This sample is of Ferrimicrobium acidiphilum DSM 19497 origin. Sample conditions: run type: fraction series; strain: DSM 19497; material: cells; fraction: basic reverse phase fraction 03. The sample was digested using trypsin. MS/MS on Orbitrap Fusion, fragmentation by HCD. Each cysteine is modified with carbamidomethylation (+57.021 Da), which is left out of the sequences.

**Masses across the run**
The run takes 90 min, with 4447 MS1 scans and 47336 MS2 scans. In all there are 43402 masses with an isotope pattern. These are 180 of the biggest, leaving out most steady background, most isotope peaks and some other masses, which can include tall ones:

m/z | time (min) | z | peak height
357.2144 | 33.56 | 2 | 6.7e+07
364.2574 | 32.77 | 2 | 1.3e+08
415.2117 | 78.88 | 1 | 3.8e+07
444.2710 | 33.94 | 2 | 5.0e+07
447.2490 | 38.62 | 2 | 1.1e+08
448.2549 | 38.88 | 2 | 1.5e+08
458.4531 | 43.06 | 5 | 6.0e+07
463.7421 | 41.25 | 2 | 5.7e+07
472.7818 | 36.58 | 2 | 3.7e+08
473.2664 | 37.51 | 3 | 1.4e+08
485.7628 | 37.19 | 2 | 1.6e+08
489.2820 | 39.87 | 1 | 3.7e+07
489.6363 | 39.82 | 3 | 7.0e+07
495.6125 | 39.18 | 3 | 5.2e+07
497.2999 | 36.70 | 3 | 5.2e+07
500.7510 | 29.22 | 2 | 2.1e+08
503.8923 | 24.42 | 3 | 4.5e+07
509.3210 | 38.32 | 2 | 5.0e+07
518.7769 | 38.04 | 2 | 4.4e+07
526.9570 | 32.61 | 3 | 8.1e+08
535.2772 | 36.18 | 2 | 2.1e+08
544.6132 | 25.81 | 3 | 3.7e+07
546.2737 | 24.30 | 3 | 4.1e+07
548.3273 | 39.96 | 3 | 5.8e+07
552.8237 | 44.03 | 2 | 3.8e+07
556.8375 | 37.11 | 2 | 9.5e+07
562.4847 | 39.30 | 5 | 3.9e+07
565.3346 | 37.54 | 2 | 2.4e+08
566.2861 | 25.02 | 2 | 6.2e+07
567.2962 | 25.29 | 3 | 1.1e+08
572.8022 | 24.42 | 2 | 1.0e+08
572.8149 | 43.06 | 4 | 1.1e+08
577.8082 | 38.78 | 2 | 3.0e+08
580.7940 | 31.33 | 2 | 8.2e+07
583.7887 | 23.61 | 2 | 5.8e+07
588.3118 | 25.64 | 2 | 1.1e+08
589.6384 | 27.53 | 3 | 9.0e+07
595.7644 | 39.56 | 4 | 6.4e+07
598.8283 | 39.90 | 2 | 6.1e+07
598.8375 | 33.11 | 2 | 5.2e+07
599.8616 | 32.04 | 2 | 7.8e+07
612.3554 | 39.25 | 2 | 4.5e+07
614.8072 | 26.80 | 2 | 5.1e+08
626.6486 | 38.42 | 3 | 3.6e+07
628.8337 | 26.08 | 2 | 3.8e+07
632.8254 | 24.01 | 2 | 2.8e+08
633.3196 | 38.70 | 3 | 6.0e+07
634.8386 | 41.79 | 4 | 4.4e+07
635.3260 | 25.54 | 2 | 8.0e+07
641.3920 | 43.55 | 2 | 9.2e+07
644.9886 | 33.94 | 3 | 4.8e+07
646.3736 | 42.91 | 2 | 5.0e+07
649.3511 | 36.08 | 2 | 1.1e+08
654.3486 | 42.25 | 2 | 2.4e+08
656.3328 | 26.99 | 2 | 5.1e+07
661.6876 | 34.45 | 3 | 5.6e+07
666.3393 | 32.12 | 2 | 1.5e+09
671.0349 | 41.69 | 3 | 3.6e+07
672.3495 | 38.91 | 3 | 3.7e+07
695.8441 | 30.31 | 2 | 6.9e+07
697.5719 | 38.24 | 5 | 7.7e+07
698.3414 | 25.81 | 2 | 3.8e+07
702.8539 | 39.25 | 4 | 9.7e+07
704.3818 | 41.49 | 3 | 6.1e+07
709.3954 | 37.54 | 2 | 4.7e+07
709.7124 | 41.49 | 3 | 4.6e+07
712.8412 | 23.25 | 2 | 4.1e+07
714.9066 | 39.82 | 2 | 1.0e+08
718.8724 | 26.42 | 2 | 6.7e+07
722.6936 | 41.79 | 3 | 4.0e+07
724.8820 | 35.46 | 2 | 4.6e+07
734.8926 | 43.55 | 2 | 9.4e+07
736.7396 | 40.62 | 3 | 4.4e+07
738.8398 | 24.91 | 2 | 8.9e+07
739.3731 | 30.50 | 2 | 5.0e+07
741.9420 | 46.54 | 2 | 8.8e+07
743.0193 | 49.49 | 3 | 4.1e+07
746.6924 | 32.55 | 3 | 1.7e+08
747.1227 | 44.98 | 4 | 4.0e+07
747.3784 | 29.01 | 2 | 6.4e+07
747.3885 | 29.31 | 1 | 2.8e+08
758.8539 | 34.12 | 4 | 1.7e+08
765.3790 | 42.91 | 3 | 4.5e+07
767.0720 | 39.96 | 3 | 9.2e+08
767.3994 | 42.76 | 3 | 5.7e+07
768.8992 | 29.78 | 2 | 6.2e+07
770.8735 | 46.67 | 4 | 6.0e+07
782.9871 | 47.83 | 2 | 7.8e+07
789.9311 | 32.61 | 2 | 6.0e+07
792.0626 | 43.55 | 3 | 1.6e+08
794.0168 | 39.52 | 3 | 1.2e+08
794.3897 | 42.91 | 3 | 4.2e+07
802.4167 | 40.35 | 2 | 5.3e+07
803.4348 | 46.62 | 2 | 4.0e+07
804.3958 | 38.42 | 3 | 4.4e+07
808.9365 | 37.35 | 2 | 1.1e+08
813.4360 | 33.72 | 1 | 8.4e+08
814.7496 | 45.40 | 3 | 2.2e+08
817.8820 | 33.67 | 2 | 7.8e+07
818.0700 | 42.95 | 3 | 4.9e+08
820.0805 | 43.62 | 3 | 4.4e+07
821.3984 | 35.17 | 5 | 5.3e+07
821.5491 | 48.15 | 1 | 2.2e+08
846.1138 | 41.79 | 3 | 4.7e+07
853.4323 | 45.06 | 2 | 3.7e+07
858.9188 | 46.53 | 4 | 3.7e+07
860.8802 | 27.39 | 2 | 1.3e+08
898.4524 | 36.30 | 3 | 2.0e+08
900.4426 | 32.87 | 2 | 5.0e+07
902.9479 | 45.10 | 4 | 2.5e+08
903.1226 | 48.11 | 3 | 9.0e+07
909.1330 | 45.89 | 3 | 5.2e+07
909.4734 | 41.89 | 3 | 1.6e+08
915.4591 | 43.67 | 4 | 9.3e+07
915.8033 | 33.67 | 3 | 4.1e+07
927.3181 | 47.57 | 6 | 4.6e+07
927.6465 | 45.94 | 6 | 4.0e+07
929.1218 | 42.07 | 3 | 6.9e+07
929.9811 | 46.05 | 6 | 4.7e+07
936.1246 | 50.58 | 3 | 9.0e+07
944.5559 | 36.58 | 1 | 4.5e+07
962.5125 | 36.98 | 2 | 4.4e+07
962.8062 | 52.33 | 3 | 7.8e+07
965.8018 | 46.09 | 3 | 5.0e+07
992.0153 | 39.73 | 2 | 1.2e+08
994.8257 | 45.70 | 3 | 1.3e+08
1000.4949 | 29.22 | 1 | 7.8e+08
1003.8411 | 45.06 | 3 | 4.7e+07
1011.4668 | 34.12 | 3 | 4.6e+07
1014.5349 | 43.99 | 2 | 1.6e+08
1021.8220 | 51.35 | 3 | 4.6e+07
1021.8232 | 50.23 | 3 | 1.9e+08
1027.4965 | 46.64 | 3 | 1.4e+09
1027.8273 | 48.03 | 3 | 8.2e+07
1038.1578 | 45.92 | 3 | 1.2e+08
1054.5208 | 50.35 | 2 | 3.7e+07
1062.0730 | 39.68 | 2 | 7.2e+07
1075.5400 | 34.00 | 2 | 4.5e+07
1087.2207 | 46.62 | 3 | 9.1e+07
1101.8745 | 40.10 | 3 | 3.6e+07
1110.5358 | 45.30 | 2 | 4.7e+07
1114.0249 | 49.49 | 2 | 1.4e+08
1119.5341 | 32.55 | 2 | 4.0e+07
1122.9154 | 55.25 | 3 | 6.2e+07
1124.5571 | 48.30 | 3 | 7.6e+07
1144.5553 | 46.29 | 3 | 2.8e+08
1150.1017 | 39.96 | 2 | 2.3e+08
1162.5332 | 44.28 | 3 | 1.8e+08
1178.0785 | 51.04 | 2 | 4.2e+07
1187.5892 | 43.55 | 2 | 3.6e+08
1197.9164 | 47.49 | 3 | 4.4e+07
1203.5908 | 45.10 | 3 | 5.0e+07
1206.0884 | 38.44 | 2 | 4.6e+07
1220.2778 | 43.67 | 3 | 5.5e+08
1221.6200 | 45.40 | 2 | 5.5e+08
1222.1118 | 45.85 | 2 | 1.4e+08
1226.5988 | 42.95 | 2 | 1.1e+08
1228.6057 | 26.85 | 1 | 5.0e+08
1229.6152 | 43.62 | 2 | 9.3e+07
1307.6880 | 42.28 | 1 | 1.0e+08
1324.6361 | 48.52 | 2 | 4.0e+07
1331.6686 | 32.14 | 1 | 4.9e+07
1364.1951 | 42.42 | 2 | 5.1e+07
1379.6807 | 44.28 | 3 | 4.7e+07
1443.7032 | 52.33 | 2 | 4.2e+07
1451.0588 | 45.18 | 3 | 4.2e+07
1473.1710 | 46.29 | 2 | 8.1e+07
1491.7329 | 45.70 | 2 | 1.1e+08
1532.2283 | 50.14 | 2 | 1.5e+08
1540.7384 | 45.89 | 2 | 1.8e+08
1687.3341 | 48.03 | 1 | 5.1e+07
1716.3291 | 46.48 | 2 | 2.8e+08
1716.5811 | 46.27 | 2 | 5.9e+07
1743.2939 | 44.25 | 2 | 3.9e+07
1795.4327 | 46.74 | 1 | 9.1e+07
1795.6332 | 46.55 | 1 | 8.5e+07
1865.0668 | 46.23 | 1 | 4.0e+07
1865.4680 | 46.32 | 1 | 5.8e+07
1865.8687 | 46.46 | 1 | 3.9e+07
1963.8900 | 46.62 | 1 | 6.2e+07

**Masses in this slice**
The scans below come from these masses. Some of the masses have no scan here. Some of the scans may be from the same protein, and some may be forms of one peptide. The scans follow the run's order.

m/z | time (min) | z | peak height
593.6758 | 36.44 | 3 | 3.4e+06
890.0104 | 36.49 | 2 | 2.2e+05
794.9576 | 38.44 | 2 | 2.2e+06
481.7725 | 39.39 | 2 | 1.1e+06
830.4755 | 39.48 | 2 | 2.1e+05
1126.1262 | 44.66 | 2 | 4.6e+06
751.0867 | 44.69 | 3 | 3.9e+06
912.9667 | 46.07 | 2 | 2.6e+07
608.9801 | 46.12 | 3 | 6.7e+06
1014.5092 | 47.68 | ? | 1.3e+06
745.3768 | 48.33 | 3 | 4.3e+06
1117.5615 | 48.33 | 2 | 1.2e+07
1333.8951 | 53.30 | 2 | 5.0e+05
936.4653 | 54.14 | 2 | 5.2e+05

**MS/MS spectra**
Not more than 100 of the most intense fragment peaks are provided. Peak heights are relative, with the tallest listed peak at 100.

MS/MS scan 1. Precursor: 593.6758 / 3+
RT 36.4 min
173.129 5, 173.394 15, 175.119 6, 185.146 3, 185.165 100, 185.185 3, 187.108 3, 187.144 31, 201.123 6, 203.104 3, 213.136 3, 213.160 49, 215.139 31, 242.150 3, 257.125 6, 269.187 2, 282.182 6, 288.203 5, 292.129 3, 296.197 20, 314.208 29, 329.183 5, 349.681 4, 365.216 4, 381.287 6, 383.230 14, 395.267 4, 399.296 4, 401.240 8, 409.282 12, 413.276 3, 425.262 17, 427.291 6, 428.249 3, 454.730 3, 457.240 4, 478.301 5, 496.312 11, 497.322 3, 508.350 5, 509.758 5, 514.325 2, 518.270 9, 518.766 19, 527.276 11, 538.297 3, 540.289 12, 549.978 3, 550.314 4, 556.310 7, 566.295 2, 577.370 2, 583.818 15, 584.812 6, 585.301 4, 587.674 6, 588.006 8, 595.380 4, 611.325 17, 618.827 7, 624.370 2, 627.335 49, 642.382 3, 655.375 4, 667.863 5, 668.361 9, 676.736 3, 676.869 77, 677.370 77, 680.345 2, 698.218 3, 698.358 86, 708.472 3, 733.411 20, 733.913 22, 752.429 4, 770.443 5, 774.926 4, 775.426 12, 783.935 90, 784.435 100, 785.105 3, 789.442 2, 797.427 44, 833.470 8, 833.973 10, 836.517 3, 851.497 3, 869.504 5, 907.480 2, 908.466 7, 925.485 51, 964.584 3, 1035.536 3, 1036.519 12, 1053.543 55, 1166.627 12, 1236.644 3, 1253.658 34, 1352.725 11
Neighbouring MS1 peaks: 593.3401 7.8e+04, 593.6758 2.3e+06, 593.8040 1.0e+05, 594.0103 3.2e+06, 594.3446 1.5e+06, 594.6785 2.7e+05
Proposed sequence: LVTIVSIQQVSADHLR [99%]
What each peak is:
- 173.129: int(VT-CO)
- 175.119: y1
- 185.165: a2
- 187.108: int(VS)
- 187.144: int(TI-CO)
- 201.123: int(VT)
- 213.136: y3²⁺
- 213.160: b2
- 215.139: int(TI)
- 242.150: int(IQ)
- 257.125: int(QQ)
- 288.203: y2
- 296.197: b3-H2O
- 314.208: b3
- 329.183: int(SIQ)
- 349.681: y6²⁺
- 399.296: a4
- 401.240: int(TIVS)
- 409.282: b4-H2O
- 413.276: int(VTIV)
- 425.262: y3
- 427.291: b4
- 428.249: int(VSIQ)
- 454.730: y8-NH3²⁺
- 457.240: int(SIQQ)
- 508.350: b5-H2O
- 518.270: y9-H2O²⁺
- 518.766: y9-NH3²⁺
- 527.276: y9²⁺
- 540.289: y4
- 583.818: y10²⁺
- 587.674: prec-H2O³⁺
- 588.006: prec-NH3³⁺
- 595.380: b6-H2O
- 611.325: y5
- 618.827: y11-NH3²⁺
- 627.335: y11²⁺
- 667.863: y12-H2O²⁺
- 668.361: y12-NH3²⁺
- 676.869: y12²⁺
- 677.370: y12²⁺ iso1
- 680.345: y6-H2O
- 698.358: y6
- 708.472: b7-H2O
- 733.411: y13²⁺
- 733.913: y13²⁺ iso1
- 774.926: y14-H2O²⁺
- 775.426: y14-NH3²⁺
- 783.935: y14²⁺
- 784.435: y14²⁺ iso1
- 797.427: y7
- 833.470: y15²⁺
- 833.973: y15²⁺ iso1
- 836.517: b8-H2O
- 907.480: y8-H2O
- 908.466: y8-NH3
- 925.485: y8
- 964.584: b9-H2O
- 1035.536: y9-H2O
- 1036.519: y9-NH3
- 1053.543: y9
- 1166.627: y10
- 1236.644: y11-NH3
- 1253.658: y11
- 1352.725: y12

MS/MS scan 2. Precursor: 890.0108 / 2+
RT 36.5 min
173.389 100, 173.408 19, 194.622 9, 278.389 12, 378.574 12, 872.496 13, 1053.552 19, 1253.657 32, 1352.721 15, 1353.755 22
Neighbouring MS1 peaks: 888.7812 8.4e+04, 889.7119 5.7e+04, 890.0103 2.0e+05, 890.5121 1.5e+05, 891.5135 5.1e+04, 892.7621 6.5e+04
Same neutral mass as scan 1, at another charge and at about the same time. Shared peaks include that scan's y9, y11 and y12.
Proposed sequence: LVTIVSIQQVSADHLR [60%]
What each peak is:
- 1053.552: y9
- 1253.657: y11
- 1352.721: y12

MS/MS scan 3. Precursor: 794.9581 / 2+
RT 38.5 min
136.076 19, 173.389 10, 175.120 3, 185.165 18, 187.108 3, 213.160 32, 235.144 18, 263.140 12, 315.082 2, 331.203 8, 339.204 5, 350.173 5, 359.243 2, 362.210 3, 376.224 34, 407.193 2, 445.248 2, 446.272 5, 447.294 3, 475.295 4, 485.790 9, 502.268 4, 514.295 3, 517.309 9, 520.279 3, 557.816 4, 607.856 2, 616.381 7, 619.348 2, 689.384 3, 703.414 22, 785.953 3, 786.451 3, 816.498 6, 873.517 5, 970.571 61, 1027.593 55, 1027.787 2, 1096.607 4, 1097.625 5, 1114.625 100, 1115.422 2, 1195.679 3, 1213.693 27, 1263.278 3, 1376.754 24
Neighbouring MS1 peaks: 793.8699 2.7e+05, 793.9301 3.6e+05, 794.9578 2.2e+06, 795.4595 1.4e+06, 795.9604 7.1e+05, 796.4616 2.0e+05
Proposed sequence: IVYVSGPGLSVASLAR [99%]
What each peak is:
- 136.076: Imm-Y
- 175.120: y1
- 185.165: a2
- 187.108: int(VS)
- 213.160: b2
- 235.144: int(VY-CO)
- 263.140: int(VY)
- 350.173: int(YVS)
- 359.243: y3
- 362.210: int(VYV)
- 376.224: b3
- 407.193: int(YVSG)
- 446.272: y4
- 475.295: b4
- 485.790: y10²⁺
- 514.295: y11²⁺
- 517.309: y5
- 557.816: y12²⁺
- 616.381: y6
- 619.348: b6
- 703.414: y7
- 785.953: prec-H2O²⁺
- 786.451: prec-NH3²⁺
- 816.498: y8
- 873.517: y9
- 970.571: y10
- 1027.593: y11
- 1096.607: y12-H2O
- 1114.625: y12
- 1195.679: y13-H2O
- 1213.693: y13
- 1376.754: y14

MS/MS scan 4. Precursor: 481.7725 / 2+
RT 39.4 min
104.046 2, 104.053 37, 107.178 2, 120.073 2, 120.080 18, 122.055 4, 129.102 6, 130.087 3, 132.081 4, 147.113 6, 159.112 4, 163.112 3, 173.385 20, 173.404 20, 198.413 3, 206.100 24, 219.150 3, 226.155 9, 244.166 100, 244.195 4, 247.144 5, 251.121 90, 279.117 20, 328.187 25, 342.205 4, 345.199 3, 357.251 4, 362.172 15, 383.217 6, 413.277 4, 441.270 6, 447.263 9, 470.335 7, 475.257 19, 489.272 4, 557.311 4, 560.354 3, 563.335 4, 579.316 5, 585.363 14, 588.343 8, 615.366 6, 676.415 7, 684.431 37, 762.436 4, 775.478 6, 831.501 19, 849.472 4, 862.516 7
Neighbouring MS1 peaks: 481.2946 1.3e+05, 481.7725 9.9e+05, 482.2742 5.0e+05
Proposed sequence: MFVDLIPK [99%]
What each peak is:
- 104.053: Imm-M
- 120.080: Imm-F
- 129.102: y1-H2O
- 130.087: y1-NH3
- 147.113: y1
- 219.150: int(FV-CO)
- 226.155: y2-H2O
- 244.166: y2
- 247.144: int(FV)
- 251.121: a2
- 279.117: b2
- 328.187: int(VDL)
- 342.205: int(DLI)
- 357.251: y3
- 362.172: int(FVD)
- 441.270: int(VDLI)
- 470.335: y4
- 475.257: int(FVDL)
- 585.363: y5
- 684.431: y6
- 831.501: y7

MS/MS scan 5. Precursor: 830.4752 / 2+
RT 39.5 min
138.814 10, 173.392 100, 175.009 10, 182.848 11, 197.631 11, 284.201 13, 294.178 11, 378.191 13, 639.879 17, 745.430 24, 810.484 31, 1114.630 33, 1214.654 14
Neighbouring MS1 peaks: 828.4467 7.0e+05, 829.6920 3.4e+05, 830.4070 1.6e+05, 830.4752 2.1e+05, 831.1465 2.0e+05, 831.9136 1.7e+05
Proposed sequence: AIVYVSGPGLSVASLAR [60%]
What each peak is:
- 284.201: b3
- 1114.630: y12
- 1214.654: b13

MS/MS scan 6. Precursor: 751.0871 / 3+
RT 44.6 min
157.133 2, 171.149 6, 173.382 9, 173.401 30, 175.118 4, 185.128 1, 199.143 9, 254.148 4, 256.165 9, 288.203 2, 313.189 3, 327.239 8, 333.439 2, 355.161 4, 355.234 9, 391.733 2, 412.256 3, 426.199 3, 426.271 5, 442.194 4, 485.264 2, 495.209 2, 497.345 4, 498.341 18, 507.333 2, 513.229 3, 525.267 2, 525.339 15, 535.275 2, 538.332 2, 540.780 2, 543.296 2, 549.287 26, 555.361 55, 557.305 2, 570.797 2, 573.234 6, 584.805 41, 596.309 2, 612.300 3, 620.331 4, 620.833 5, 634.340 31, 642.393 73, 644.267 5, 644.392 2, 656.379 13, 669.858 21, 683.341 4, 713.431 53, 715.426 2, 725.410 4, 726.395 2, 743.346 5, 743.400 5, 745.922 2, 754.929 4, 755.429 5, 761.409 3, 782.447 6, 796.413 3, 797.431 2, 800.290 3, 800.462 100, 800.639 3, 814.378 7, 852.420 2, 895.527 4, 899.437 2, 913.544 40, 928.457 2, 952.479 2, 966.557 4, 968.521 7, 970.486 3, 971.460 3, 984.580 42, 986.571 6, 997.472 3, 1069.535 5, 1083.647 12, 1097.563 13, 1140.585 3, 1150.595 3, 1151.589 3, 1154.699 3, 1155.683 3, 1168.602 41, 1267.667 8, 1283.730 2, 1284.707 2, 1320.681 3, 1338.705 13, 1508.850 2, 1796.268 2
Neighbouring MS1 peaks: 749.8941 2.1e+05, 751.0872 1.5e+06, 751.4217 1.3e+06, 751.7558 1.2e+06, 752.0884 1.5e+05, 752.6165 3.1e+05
Proposed sequence: VVGVGIMSPQEAVALSASGPILR [99%]
What each peak is:
- 157.133: int(AL-CO)
- 171.149: a2
- 175.118: y1
- 185.128: int(AL)
- 199.143: b2
- 256.165: b3
- 288.203: y2
- 313.189: y6-NH3²⁺
- 327.239: a4
- 355.161: int(PQE)
- 355.234: b4
- 391.733: y8-H2O²⁺
- 412.256: b5
- 426.199: int(PQEA)
- 442.194: int(SPQE)
- 497.345: a6
- 498.341: y4
- 507.333: b6-H2O
- 525.267: int(PQEAV)
- 525.339: b6
- 538.332: y5-NH3
- 555.361: y5
- 642.393: y6
- 656.379: b7
- 713.431: y7
- 745.922: y15-H2O²⁺
- 754.929: y15²⁺
- 755.429: y15²⁺ iso1
- 782.447: y8-H2O
- 800.462: y8
- 895.527: y9-H2O
- 913.544: y9
- 968.521: b10
- 984.580: y10
- 1083.647: y11
- 1097.563: b11
- 1150.595: b12-H2O
- 1151.589: b12-H2O iso1
- 1168.602: b12
- 1267.667: b13
- 1283.730: y13
- 1338.705: b14
- 1508.850: y15

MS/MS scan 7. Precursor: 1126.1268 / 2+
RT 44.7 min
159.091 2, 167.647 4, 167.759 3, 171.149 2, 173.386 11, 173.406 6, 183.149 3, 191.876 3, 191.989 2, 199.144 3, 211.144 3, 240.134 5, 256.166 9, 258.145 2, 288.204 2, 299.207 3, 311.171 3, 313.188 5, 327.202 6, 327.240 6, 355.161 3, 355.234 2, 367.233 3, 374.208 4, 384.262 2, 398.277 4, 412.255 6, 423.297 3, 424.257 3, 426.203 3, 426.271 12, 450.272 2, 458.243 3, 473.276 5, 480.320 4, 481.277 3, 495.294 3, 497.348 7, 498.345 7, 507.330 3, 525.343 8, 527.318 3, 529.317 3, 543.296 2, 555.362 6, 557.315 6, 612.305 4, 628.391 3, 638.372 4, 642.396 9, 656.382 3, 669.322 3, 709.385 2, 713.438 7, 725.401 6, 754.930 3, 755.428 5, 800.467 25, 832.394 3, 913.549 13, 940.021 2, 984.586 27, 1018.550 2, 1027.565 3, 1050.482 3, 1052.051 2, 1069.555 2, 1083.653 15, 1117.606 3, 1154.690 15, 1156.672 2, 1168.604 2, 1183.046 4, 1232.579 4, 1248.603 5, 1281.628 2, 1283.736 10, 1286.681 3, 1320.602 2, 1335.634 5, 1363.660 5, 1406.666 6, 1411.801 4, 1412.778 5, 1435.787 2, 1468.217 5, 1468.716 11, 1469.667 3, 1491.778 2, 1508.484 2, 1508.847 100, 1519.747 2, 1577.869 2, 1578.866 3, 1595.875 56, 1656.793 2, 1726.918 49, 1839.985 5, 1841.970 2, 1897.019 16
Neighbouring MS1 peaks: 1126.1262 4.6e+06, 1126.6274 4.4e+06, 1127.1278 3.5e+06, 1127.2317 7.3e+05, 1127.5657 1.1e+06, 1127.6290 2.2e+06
Same neutral mass as scan 6, at another charge and at about the same time. The peaks in common include scan 6's y7, y8, y9, y10, y11, y13, y15 and y15²⁺.
Proposed sequence: VVGVGIMSPQEAVALSASGPILR [99%]
What each peak is:
- 171.149: a2
- 183.149: int(PI-CO)
- 199.144: b2
- 211.144: int(PI)
- 256.166: b3
- 288.204: y2
- 313.188: int(VGVG)
- 327.202: int(GVGI)
- 327.240: a4
- 355.161: int(PQE)
- 355.234: b4
- 384.262: y3-NH3
- 412.255: b5
- 497.348: a6
- 498.345: y4
- 507.330: b6-H2O
- 525.343: b6
- 555.362: y5
- 628.391: a7
- 638.372: b7-H2O
- 642.396: y6
- 656.382: b7
- 713.438: y7
- 725.401: b8-H2O
- 754.930: y15²⁺
- 755.428: y15²⁺ iso1
- 800.467: y8
- 913.549: y9
- 984.586: y10
- 1018.550: y21-NH3²⁺
- 1083.653: y11
- 1154.690: y12
- 1168.604: b12
- 1283.736: y13
- 1411.801: y14
- 1508.847: y15
- 1577.869: y16-H2O
- 1578.866: y16-H2O iso1
- 1595.875: y16
- 1726.918: y17
- 1897.019: y19

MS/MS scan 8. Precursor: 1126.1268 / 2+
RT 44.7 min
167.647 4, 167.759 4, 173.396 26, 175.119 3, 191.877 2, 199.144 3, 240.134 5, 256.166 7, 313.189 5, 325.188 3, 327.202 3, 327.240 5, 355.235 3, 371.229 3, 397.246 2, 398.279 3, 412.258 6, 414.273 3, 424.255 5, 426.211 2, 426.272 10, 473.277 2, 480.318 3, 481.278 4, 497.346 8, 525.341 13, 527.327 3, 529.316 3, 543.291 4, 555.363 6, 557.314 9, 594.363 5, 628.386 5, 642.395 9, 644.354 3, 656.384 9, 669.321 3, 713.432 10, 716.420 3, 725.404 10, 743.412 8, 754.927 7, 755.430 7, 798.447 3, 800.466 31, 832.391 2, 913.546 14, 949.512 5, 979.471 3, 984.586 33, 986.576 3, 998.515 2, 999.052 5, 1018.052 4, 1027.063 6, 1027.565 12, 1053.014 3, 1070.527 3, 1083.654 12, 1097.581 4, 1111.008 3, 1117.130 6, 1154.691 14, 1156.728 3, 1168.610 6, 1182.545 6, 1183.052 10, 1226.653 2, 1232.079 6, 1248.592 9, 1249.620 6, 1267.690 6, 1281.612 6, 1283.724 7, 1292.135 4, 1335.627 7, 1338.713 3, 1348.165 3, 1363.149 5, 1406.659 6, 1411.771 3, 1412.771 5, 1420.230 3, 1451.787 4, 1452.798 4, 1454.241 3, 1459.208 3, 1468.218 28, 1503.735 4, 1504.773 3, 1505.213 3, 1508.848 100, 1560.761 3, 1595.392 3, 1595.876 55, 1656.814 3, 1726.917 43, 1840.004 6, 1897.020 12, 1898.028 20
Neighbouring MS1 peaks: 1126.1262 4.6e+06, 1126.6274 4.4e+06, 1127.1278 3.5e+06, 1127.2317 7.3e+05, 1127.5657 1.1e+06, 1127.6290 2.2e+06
Same precursor as scan 7 and at about the same time. Shared peaks include that scan's y11, y12, y13, y15, y15²⁺, y16, y17 and y19.
Proposed sequence: VVGVGIMSPQEAVALSASGPILR [99%]
What each peak is:
- 175.119: y1
- 199.144: b2
- 256.166: b3
- 313.189: int(VGVG)
- 327.202: int(GVGI)
- 327.240: a4
- 355.235: b4
- 371.229: int(VALS)
- 412.258: b5
- 497.346: a6
- 525.341: b6
- 555.363: y5
- 628.386: a7
- 642.395: y6
- 656.384: b7
- 713.432: y7
- 725.404: b8-H2O
- 743.412: b8
- 754.927: y15²⁺
- 755.430: y15²⁺ iso1
- 798.447: y16²⁺
- 800.466: y8
- 913.546: y9
- 984.586: y10
- 1018.052: y21-H2O²⁺
- 1027.063: y21²⁺
- 1027.565: y21²⁺ iso1
- 1083.654: y11
- 1097.581: b11
- 1117.130: prec-H2O²⁺
- 1154.691: y12
- 1168.610: b12
- 1267.690: b13
- 1283.724: y13
- 1338.713: b14
- 1451.787: b15
- 1452.798: b15 iso1
- 1508.848: y15
- 1595.876: y16
- 1726.917: y17
- 1840.004: y18
- 1897.020: y19
- 1898.028: y19 iso1

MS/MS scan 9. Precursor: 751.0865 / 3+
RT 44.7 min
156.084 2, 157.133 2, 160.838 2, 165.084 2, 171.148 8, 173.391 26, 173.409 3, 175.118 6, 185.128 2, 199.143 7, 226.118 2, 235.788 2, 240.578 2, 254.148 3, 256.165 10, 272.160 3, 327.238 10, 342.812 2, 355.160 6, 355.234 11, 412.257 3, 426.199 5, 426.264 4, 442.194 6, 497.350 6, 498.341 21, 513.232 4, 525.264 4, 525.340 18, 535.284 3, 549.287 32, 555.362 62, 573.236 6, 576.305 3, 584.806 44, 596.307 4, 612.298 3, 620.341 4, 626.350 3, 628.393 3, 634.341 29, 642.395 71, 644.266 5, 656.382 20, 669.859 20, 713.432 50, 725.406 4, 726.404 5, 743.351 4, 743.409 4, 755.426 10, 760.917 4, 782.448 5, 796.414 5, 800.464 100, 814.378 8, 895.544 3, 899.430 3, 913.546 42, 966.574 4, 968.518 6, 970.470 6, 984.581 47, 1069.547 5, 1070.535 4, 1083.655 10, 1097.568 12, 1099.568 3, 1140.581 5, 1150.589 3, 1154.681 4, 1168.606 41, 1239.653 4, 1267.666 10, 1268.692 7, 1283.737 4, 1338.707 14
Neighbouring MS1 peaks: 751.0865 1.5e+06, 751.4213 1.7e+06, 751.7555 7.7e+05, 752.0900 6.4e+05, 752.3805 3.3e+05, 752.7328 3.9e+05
The same neutral mass as scan 7, in a different charge state and at about the same time. The peaks in common include scan 7's y6, y7, y8, y9, y10, y11, y12 and y13.
Proposed sequence: VVGVGIMSPQEAVALSASGPILR [99%]
What each peak is:
- 157.133: int(AL-CO)
- 171.148: a2
- 175.118: y1
- 185.128: int(AL)
- 199.143: b2
- 226.118: int(PQ)
- 254.148: int(ALS-H2O)
- 256.165: b3
- 272.160: int(ALS)
- 327.238: a4
- 355.160: int(PQE)
- 355.234: b4
- 412.257: b5
- 426.199: int(PQEA)
- 442.194: int(SPQE)
- 498.341: y4
- 525.264: int(PQEAV)
- 525.340: b6
- 555.362: y5
- 596.307: int(PQEAVA)
- 642.395: y6
- 656.382: b7
- 713.432: y7
- 725.406: b8-H2O
- 743.409: b8
- 782.448: y8-H2O
- 800.464: y8
- 895.544: y9-H2O
- 913.546: y9
- 966.574: y10-H2O
- 968.518: b10
- 984.581: y10
- 1083.655: y11
- 1097.568: b11
- 1150.589: b12-H2O
- 1154.681: y12
- 1168.606: b12
- 1267.666: b13
- 1283.737: y13
- 1338.707: b14

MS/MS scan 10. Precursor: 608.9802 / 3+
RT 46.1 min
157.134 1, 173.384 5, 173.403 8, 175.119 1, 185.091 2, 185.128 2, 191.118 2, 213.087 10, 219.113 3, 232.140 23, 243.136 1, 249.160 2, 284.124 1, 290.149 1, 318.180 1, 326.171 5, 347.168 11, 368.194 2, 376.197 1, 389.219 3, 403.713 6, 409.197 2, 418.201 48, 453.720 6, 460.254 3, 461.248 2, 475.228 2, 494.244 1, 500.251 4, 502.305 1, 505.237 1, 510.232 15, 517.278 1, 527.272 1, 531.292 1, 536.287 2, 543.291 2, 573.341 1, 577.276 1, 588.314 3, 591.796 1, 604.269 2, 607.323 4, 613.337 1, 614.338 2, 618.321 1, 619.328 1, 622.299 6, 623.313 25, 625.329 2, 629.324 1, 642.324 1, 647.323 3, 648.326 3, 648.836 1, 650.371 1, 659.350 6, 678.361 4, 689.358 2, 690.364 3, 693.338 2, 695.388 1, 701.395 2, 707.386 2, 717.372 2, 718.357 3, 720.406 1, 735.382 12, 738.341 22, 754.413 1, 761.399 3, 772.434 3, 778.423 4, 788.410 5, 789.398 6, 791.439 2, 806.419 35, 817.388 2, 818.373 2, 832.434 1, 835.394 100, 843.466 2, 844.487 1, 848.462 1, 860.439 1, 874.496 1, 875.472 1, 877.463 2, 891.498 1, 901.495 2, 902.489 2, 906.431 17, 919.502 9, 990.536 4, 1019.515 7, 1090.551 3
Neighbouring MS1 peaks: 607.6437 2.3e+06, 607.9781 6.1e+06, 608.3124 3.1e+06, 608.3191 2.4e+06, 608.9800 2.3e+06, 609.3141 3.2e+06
Proposed sequence: FAAQGFLALAPDLYN(+0.98)GR [98%]
What each peak is:
- 157.134: int(LA-CO)
- 175.119: y1
- 185.091: int(PD-CO)
- 185.128: int(LA)
- 191.118: a2
- 213.087: int(PD)
- 219.113: b2
- 232.140: y2
- 284.124: int(APD)
- 290.149: b3
- 318.180: int(GFL)
- 326.171: int(PDL)
- 347.168: y3
- 389.219: int(GFLA)
- 409.197: y7-H2O²⁺
- 453.720: y8²⁺
- 475.228: b5
- 510.232: y4
- 622.299: b6
- 623.313: y5
- 707.386: a7
- 717.372: b7-H2O
- 718.357: b7-NH3
- 735.382: b7
- 738.341: y6
- 778.423: a8
- 788.410: b8-H2O
- 789.398: b8-NH3
- 806.419: b8
- 817.388: y7-H2O
- 818.373: y7-NH3
- 835.394: y7
- 901.495: b9-H2O
- 906.431: y8
- 919.502: b9
- 990.536: b10
- 1019.515: y9
- 1090.551: y10

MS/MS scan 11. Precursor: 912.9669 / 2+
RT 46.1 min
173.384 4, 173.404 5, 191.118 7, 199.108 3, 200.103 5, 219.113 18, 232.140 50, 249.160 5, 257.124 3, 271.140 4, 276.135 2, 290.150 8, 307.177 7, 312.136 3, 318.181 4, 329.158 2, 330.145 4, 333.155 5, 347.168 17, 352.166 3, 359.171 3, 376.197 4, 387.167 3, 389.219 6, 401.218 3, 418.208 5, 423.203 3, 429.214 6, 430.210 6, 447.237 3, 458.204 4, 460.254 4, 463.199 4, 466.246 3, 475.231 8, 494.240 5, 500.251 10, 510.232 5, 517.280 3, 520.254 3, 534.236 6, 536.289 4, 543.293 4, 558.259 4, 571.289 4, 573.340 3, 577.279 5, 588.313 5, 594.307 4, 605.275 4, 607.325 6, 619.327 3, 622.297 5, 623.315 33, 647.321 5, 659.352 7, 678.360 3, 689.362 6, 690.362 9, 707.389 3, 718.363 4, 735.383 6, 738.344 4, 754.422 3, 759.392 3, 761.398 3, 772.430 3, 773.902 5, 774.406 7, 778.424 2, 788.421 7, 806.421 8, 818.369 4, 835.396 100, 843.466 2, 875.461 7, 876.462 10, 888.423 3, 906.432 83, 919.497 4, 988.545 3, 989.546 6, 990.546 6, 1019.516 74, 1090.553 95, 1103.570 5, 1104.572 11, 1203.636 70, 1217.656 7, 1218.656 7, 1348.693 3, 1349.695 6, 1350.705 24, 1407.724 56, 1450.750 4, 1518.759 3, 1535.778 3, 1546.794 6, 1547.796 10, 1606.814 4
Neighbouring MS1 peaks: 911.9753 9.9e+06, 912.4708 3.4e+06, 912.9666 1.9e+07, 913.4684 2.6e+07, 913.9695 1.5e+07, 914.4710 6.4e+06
Same neutral mass as scan 10, at another charge and at about the same time. The peaks in common include scan 10's y3, y4, y5, y6, y7, y8, y9 and y10.
Proposed sequence: FAAQGFLALAPDLYN(+0.98)GR [99%]
What each peak is:
- 191.118: a2
- 200.103: int(AQ)
- 219.113: b2
- 232.140: y2
- 257.124: int(AQG)
- 271.140: int(AAQ)
- 290.150: b3
- 318.181: int(GFL)
- 329.158: y3-H2O
- 333.155: int(QGF)
- 347.168: y3
- 389.219: int(GFLA)
- 418.208: b4
- 447.237: a5
- 458.204: b5-NH3
- 475.231: b5
- 510.232: y4
- 594.307: a6
- 605.275: b6-NH3
- 622.297: b6
- 623.315: y5
- 707.389: a7
- 718.363: b7-NH3
- 735.383: b7
- 738.344: y6
- 759.392: y14-H2O²⁺
- 778.424: a8
- 806.421: b8
- 818.369: y7-NH3
- 835.396: y7
- 888.423: y8-H2O
- 906.432: y8
- 919.497: b9
- 990.546: b10
- 1019.516: y9
- 1090.553: y10
- 1203.636: y11
- 1350.705: y12
- 1407.724: y13
- 1518.759: y14-NH3
- 1535.778: y14
- 1606.814: y15

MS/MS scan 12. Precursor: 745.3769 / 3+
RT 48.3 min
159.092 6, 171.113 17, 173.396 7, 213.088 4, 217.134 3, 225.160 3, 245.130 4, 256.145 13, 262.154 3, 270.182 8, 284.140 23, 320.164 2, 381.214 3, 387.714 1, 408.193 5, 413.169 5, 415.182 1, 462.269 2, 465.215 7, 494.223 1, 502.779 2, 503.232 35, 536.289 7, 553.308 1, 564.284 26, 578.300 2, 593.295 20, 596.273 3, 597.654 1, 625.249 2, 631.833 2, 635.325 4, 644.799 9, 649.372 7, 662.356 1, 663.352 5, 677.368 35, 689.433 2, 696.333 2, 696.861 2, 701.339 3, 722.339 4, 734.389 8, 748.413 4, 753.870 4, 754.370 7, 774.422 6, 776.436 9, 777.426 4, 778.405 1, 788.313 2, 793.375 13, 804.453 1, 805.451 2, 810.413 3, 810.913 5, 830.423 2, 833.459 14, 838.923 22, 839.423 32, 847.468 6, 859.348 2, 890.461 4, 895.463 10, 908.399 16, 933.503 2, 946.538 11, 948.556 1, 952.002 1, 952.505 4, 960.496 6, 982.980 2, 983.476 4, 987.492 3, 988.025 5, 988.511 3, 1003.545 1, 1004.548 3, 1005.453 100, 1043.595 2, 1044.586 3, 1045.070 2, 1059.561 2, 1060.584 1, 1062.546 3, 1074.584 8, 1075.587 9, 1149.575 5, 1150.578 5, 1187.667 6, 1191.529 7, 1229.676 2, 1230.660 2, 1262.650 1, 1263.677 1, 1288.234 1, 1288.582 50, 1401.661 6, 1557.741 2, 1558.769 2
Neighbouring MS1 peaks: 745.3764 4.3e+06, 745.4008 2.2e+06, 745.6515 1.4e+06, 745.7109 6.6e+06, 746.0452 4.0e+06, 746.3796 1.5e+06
Proposed sequence: AVVPFYGVIPWPDAEPDYAK [99%]
What each peak is:
- 159.092: Imm-W
- 171.113: b2
- 213.088: int(PD)
- 217.134: int(PF-CO)
- 245.130: int(PF)
- 256.145: int(PW-CO)
- 270.182: b3
- 284.140: int(PW)
- 320.164: int(YGV)
- 381.214: y3
- 408.193: int(PFY)
- 413.169: int(PDAE)
- 465.215: int(PFYG)
- 494.223: y9-H2O²⁺
- 503.232: y9²⁺
- 564.284: int(PFYGV)
- 593.295: y5
- 596.273: y10²⁺
- 625.249: int(PDAEPD)
- 644.799: y11²⁺
- 649.372: a6
- 677.368: b6
- 701.339: y12²⁺
- 722.339: y6
- 734.389: b7
- 793.375: y7
- 833.459: b8
- 908.399: y8
- 946.538: b9
- 982.980: y17²⁺
- 983.476: y17²⁺ iso1
- 1005.453: y9
- 1043.595: b10
- 1191.529: y10
- 1229.676: b11
- 1288.582: y11
- 1401.661: y12
Another precursor seems to contribute: YKELQDIIAILGLDELSEEDKVTVSR, 4+, precursor 744.90. Ions: y2 262.154, y4 462.269, b5 662.356, y6 689.433, b7 890.461, y8 933.503, b8 1003.545, y9 1062.546, b9 1074.584, y10 1149.575, b10 1187.667

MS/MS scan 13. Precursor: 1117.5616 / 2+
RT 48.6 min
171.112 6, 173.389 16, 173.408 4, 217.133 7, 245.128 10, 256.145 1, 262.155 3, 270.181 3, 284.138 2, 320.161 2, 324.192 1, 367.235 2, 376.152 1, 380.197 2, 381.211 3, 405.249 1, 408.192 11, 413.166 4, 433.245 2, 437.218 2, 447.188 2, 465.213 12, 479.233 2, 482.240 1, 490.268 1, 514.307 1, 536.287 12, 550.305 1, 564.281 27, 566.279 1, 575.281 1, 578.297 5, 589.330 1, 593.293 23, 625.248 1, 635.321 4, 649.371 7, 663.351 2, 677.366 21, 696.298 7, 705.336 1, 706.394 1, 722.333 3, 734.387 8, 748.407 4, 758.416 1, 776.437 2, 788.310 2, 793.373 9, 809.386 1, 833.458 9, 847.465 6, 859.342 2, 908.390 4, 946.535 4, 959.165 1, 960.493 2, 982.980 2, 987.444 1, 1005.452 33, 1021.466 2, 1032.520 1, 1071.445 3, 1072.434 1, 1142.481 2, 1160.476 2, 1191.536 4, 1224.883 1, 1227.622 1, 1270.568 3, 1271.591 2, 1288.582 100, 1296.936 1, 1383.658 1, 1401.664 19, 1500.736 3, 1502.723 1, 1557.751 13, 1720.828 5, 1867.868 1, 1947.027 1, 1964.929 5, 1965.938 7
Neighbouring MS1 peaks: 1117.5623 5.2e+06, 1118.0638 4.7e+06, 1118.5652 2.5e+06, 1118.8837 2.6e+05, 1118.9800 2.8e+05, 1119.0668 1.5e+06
The same neutral mass as scan 12, at another charge and at about the same time. Shared peaks include that scan's y6, y7, y8, y9, y10, y11, y12 and y17²⁺.
Proposed sequence: AVVPFYGVIPWPDAEPDYAK [99%]
What each peak is:
- 171.112: b2
- 217.133: int(PF-CO)
- 245.128: int(PF)
- 256.145: int(PW-CO)
- 270.181: b3
- 284.138: int(PW)
- 320.161: int(YGV)
- 367.235: b4
- 376.152: int(PDY)
- 381.211: y3
- 408.192: int(PFY)
- 413.166: int(PDAE)
- 433.245: int(YGVI)
- 447.188: int(PDYA)
- 465.213: int(PFYG)
- 514.307: b5
- 564.281: int(PFYGV)
- 575.281: y5-H2O
- 593.293: y5
- 625.248: int(PDAEPD)
- 649.371: a6
- 677.366: b6
- 696.298: int(PWPDAE)
- 706.394: a7
- 722.333: y6
- 734.387: b7
- 793.373: y7
- 833.458: b8
- 908.390: y8
- 946.535: b9
- 982.980: y17²⁺
- 987.444: y9-H2O
- 1005.452: y9
- 1032.520: y18²⁺
- 1191.536: y10
- 1270.568: y11-H2O
- 1288.582: y11
- 1383.658: y12-H2O
- 1401.664: y12
- 1500.736: y13
- 1557.751: y14
- 1720.828: y15
- 1867.868: y16
- 1964.929: y17
- 1965.938: y17 iso1

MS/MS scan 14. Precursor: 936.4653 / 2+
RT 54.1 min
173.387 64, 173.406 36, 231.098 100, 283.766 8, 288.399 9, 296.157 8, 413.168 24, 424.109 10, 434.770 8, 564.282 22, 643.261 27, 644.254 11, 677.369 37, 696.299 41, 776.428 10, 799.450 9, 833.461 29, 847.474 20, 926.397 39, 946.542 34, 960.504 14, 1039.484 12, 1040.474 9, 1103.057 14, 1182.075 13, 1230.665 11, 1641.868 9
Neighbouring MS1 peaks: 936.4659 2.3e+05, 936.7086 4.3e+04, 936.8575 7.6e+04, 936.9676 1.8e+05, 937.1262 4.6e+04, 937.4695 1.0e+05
Compared with scan 13, the neutral mass is about 362.19 Da lighter. The peaks in common include scan 13's b6, b8 and b9. Shifted by that mass: scan 13's y5 to 231.098 (y2 here), y9 to 643.261 (y6 here), y11 to 926.397 (y8 here), y12 to 1039.484 (y9 here).
Proposed sequence: AVVPFYGVIPWPDAEPD [90%]
What each peak is:
- 231.098: y2
- 413.168: y4-H2O
- 564.282: int(PFYGV)
- 643.261: y6
- 677.369: b6
- 696.299: int(PWPDAE)
- 833.461: b8
- 926.397: y8
- 946.542: b9
- 1039.484: y9

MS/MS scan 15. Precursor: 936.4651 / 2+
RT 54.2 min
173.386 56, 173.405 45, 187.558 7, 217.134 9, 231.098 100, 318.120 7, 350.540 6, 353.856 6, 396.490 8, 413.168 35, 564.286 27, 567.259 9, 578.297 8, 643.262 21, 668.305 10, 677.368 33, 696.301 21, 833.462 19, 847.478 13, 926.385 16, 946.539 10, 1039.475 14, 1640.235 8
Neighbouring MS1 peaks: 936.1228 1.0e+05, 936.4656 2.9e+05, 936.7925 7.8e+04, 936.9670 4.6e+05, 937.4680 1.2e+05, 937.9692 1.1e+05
The same precursor as scan 14 and at about the same time. Recurring here: that scan's b6, b8, b9, y2, y6, y8 and y9.
Proposed sequence: AVVPFYGVIPWPDAEPD [90%]
What each peak is:
- 231.098: y2
- 413.168: y4-H2O
- 564.286: int(PFYGV)
- 567.259: int(PWPDA)
- 643.262: y6
- 677.368: b6
- 696.301: int(PWPDAE)
- 833.462: b8
- 926.385: y8
- 946.539: b9
- 1039.475: y9

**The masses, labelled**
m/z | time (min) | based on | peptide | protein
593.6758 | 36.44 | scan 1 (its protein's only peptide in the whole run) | LVTIVSIQQVSADHLR | ygfZ (rests on one peptide)
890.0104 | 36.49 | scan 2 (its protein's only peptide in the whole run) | LVTIVSIQQVSADHLR (uncertain) | ygfZ, if the peptide is right (rests on one peptide)
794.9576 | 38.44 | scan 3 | IVYVSGPGLSVASLAR | Phosphodiester glycosidase domain-containing protein (A0A0D8FYJ1)
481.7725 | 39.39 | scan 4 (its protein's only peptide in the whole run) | MFVDLIPK | madA (rests on one peptide)
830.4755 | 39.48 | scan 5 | AIVYVSGPGLSVASLAR (uncertain) | Phosphodiester glycosidase domain-containing protein (A0A0D8FYJ1), if the peptide is right
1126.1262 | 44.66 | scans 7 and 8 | VVGVGIMSPQEAVALSASGPILR | nqo4
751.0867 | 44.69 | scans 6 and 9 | VVGVGIMSPQEAVALSASGPILR | nqo4
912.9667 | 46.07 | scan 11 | FAAQGFLALAPDLYN(+0.98)GR | clcD1
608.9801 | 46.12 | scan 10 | FAAQGFLALAPDLYN(+0.98)GR | clcD1
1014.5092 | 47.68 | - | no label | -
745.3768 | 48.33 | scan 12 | AVVPFYGVIPWPDAEPDYAK | clcD1
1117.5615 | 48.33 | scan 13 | AVVPFYGVIPWPDAEPDYAK | clcD1
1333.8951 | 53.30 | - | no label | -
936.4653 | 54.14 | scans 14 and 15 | AVVPFYGVIPWPDAEPD | clcD1

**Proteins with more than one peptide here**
- Scans 10, 11, 12, 13, 14 and 15: 3 peptides of Carboxymethylenebutenolidase (clcD1, A0A0D8FWP9). These scans cover residues 49-65 and 130-149 of its 227 residues.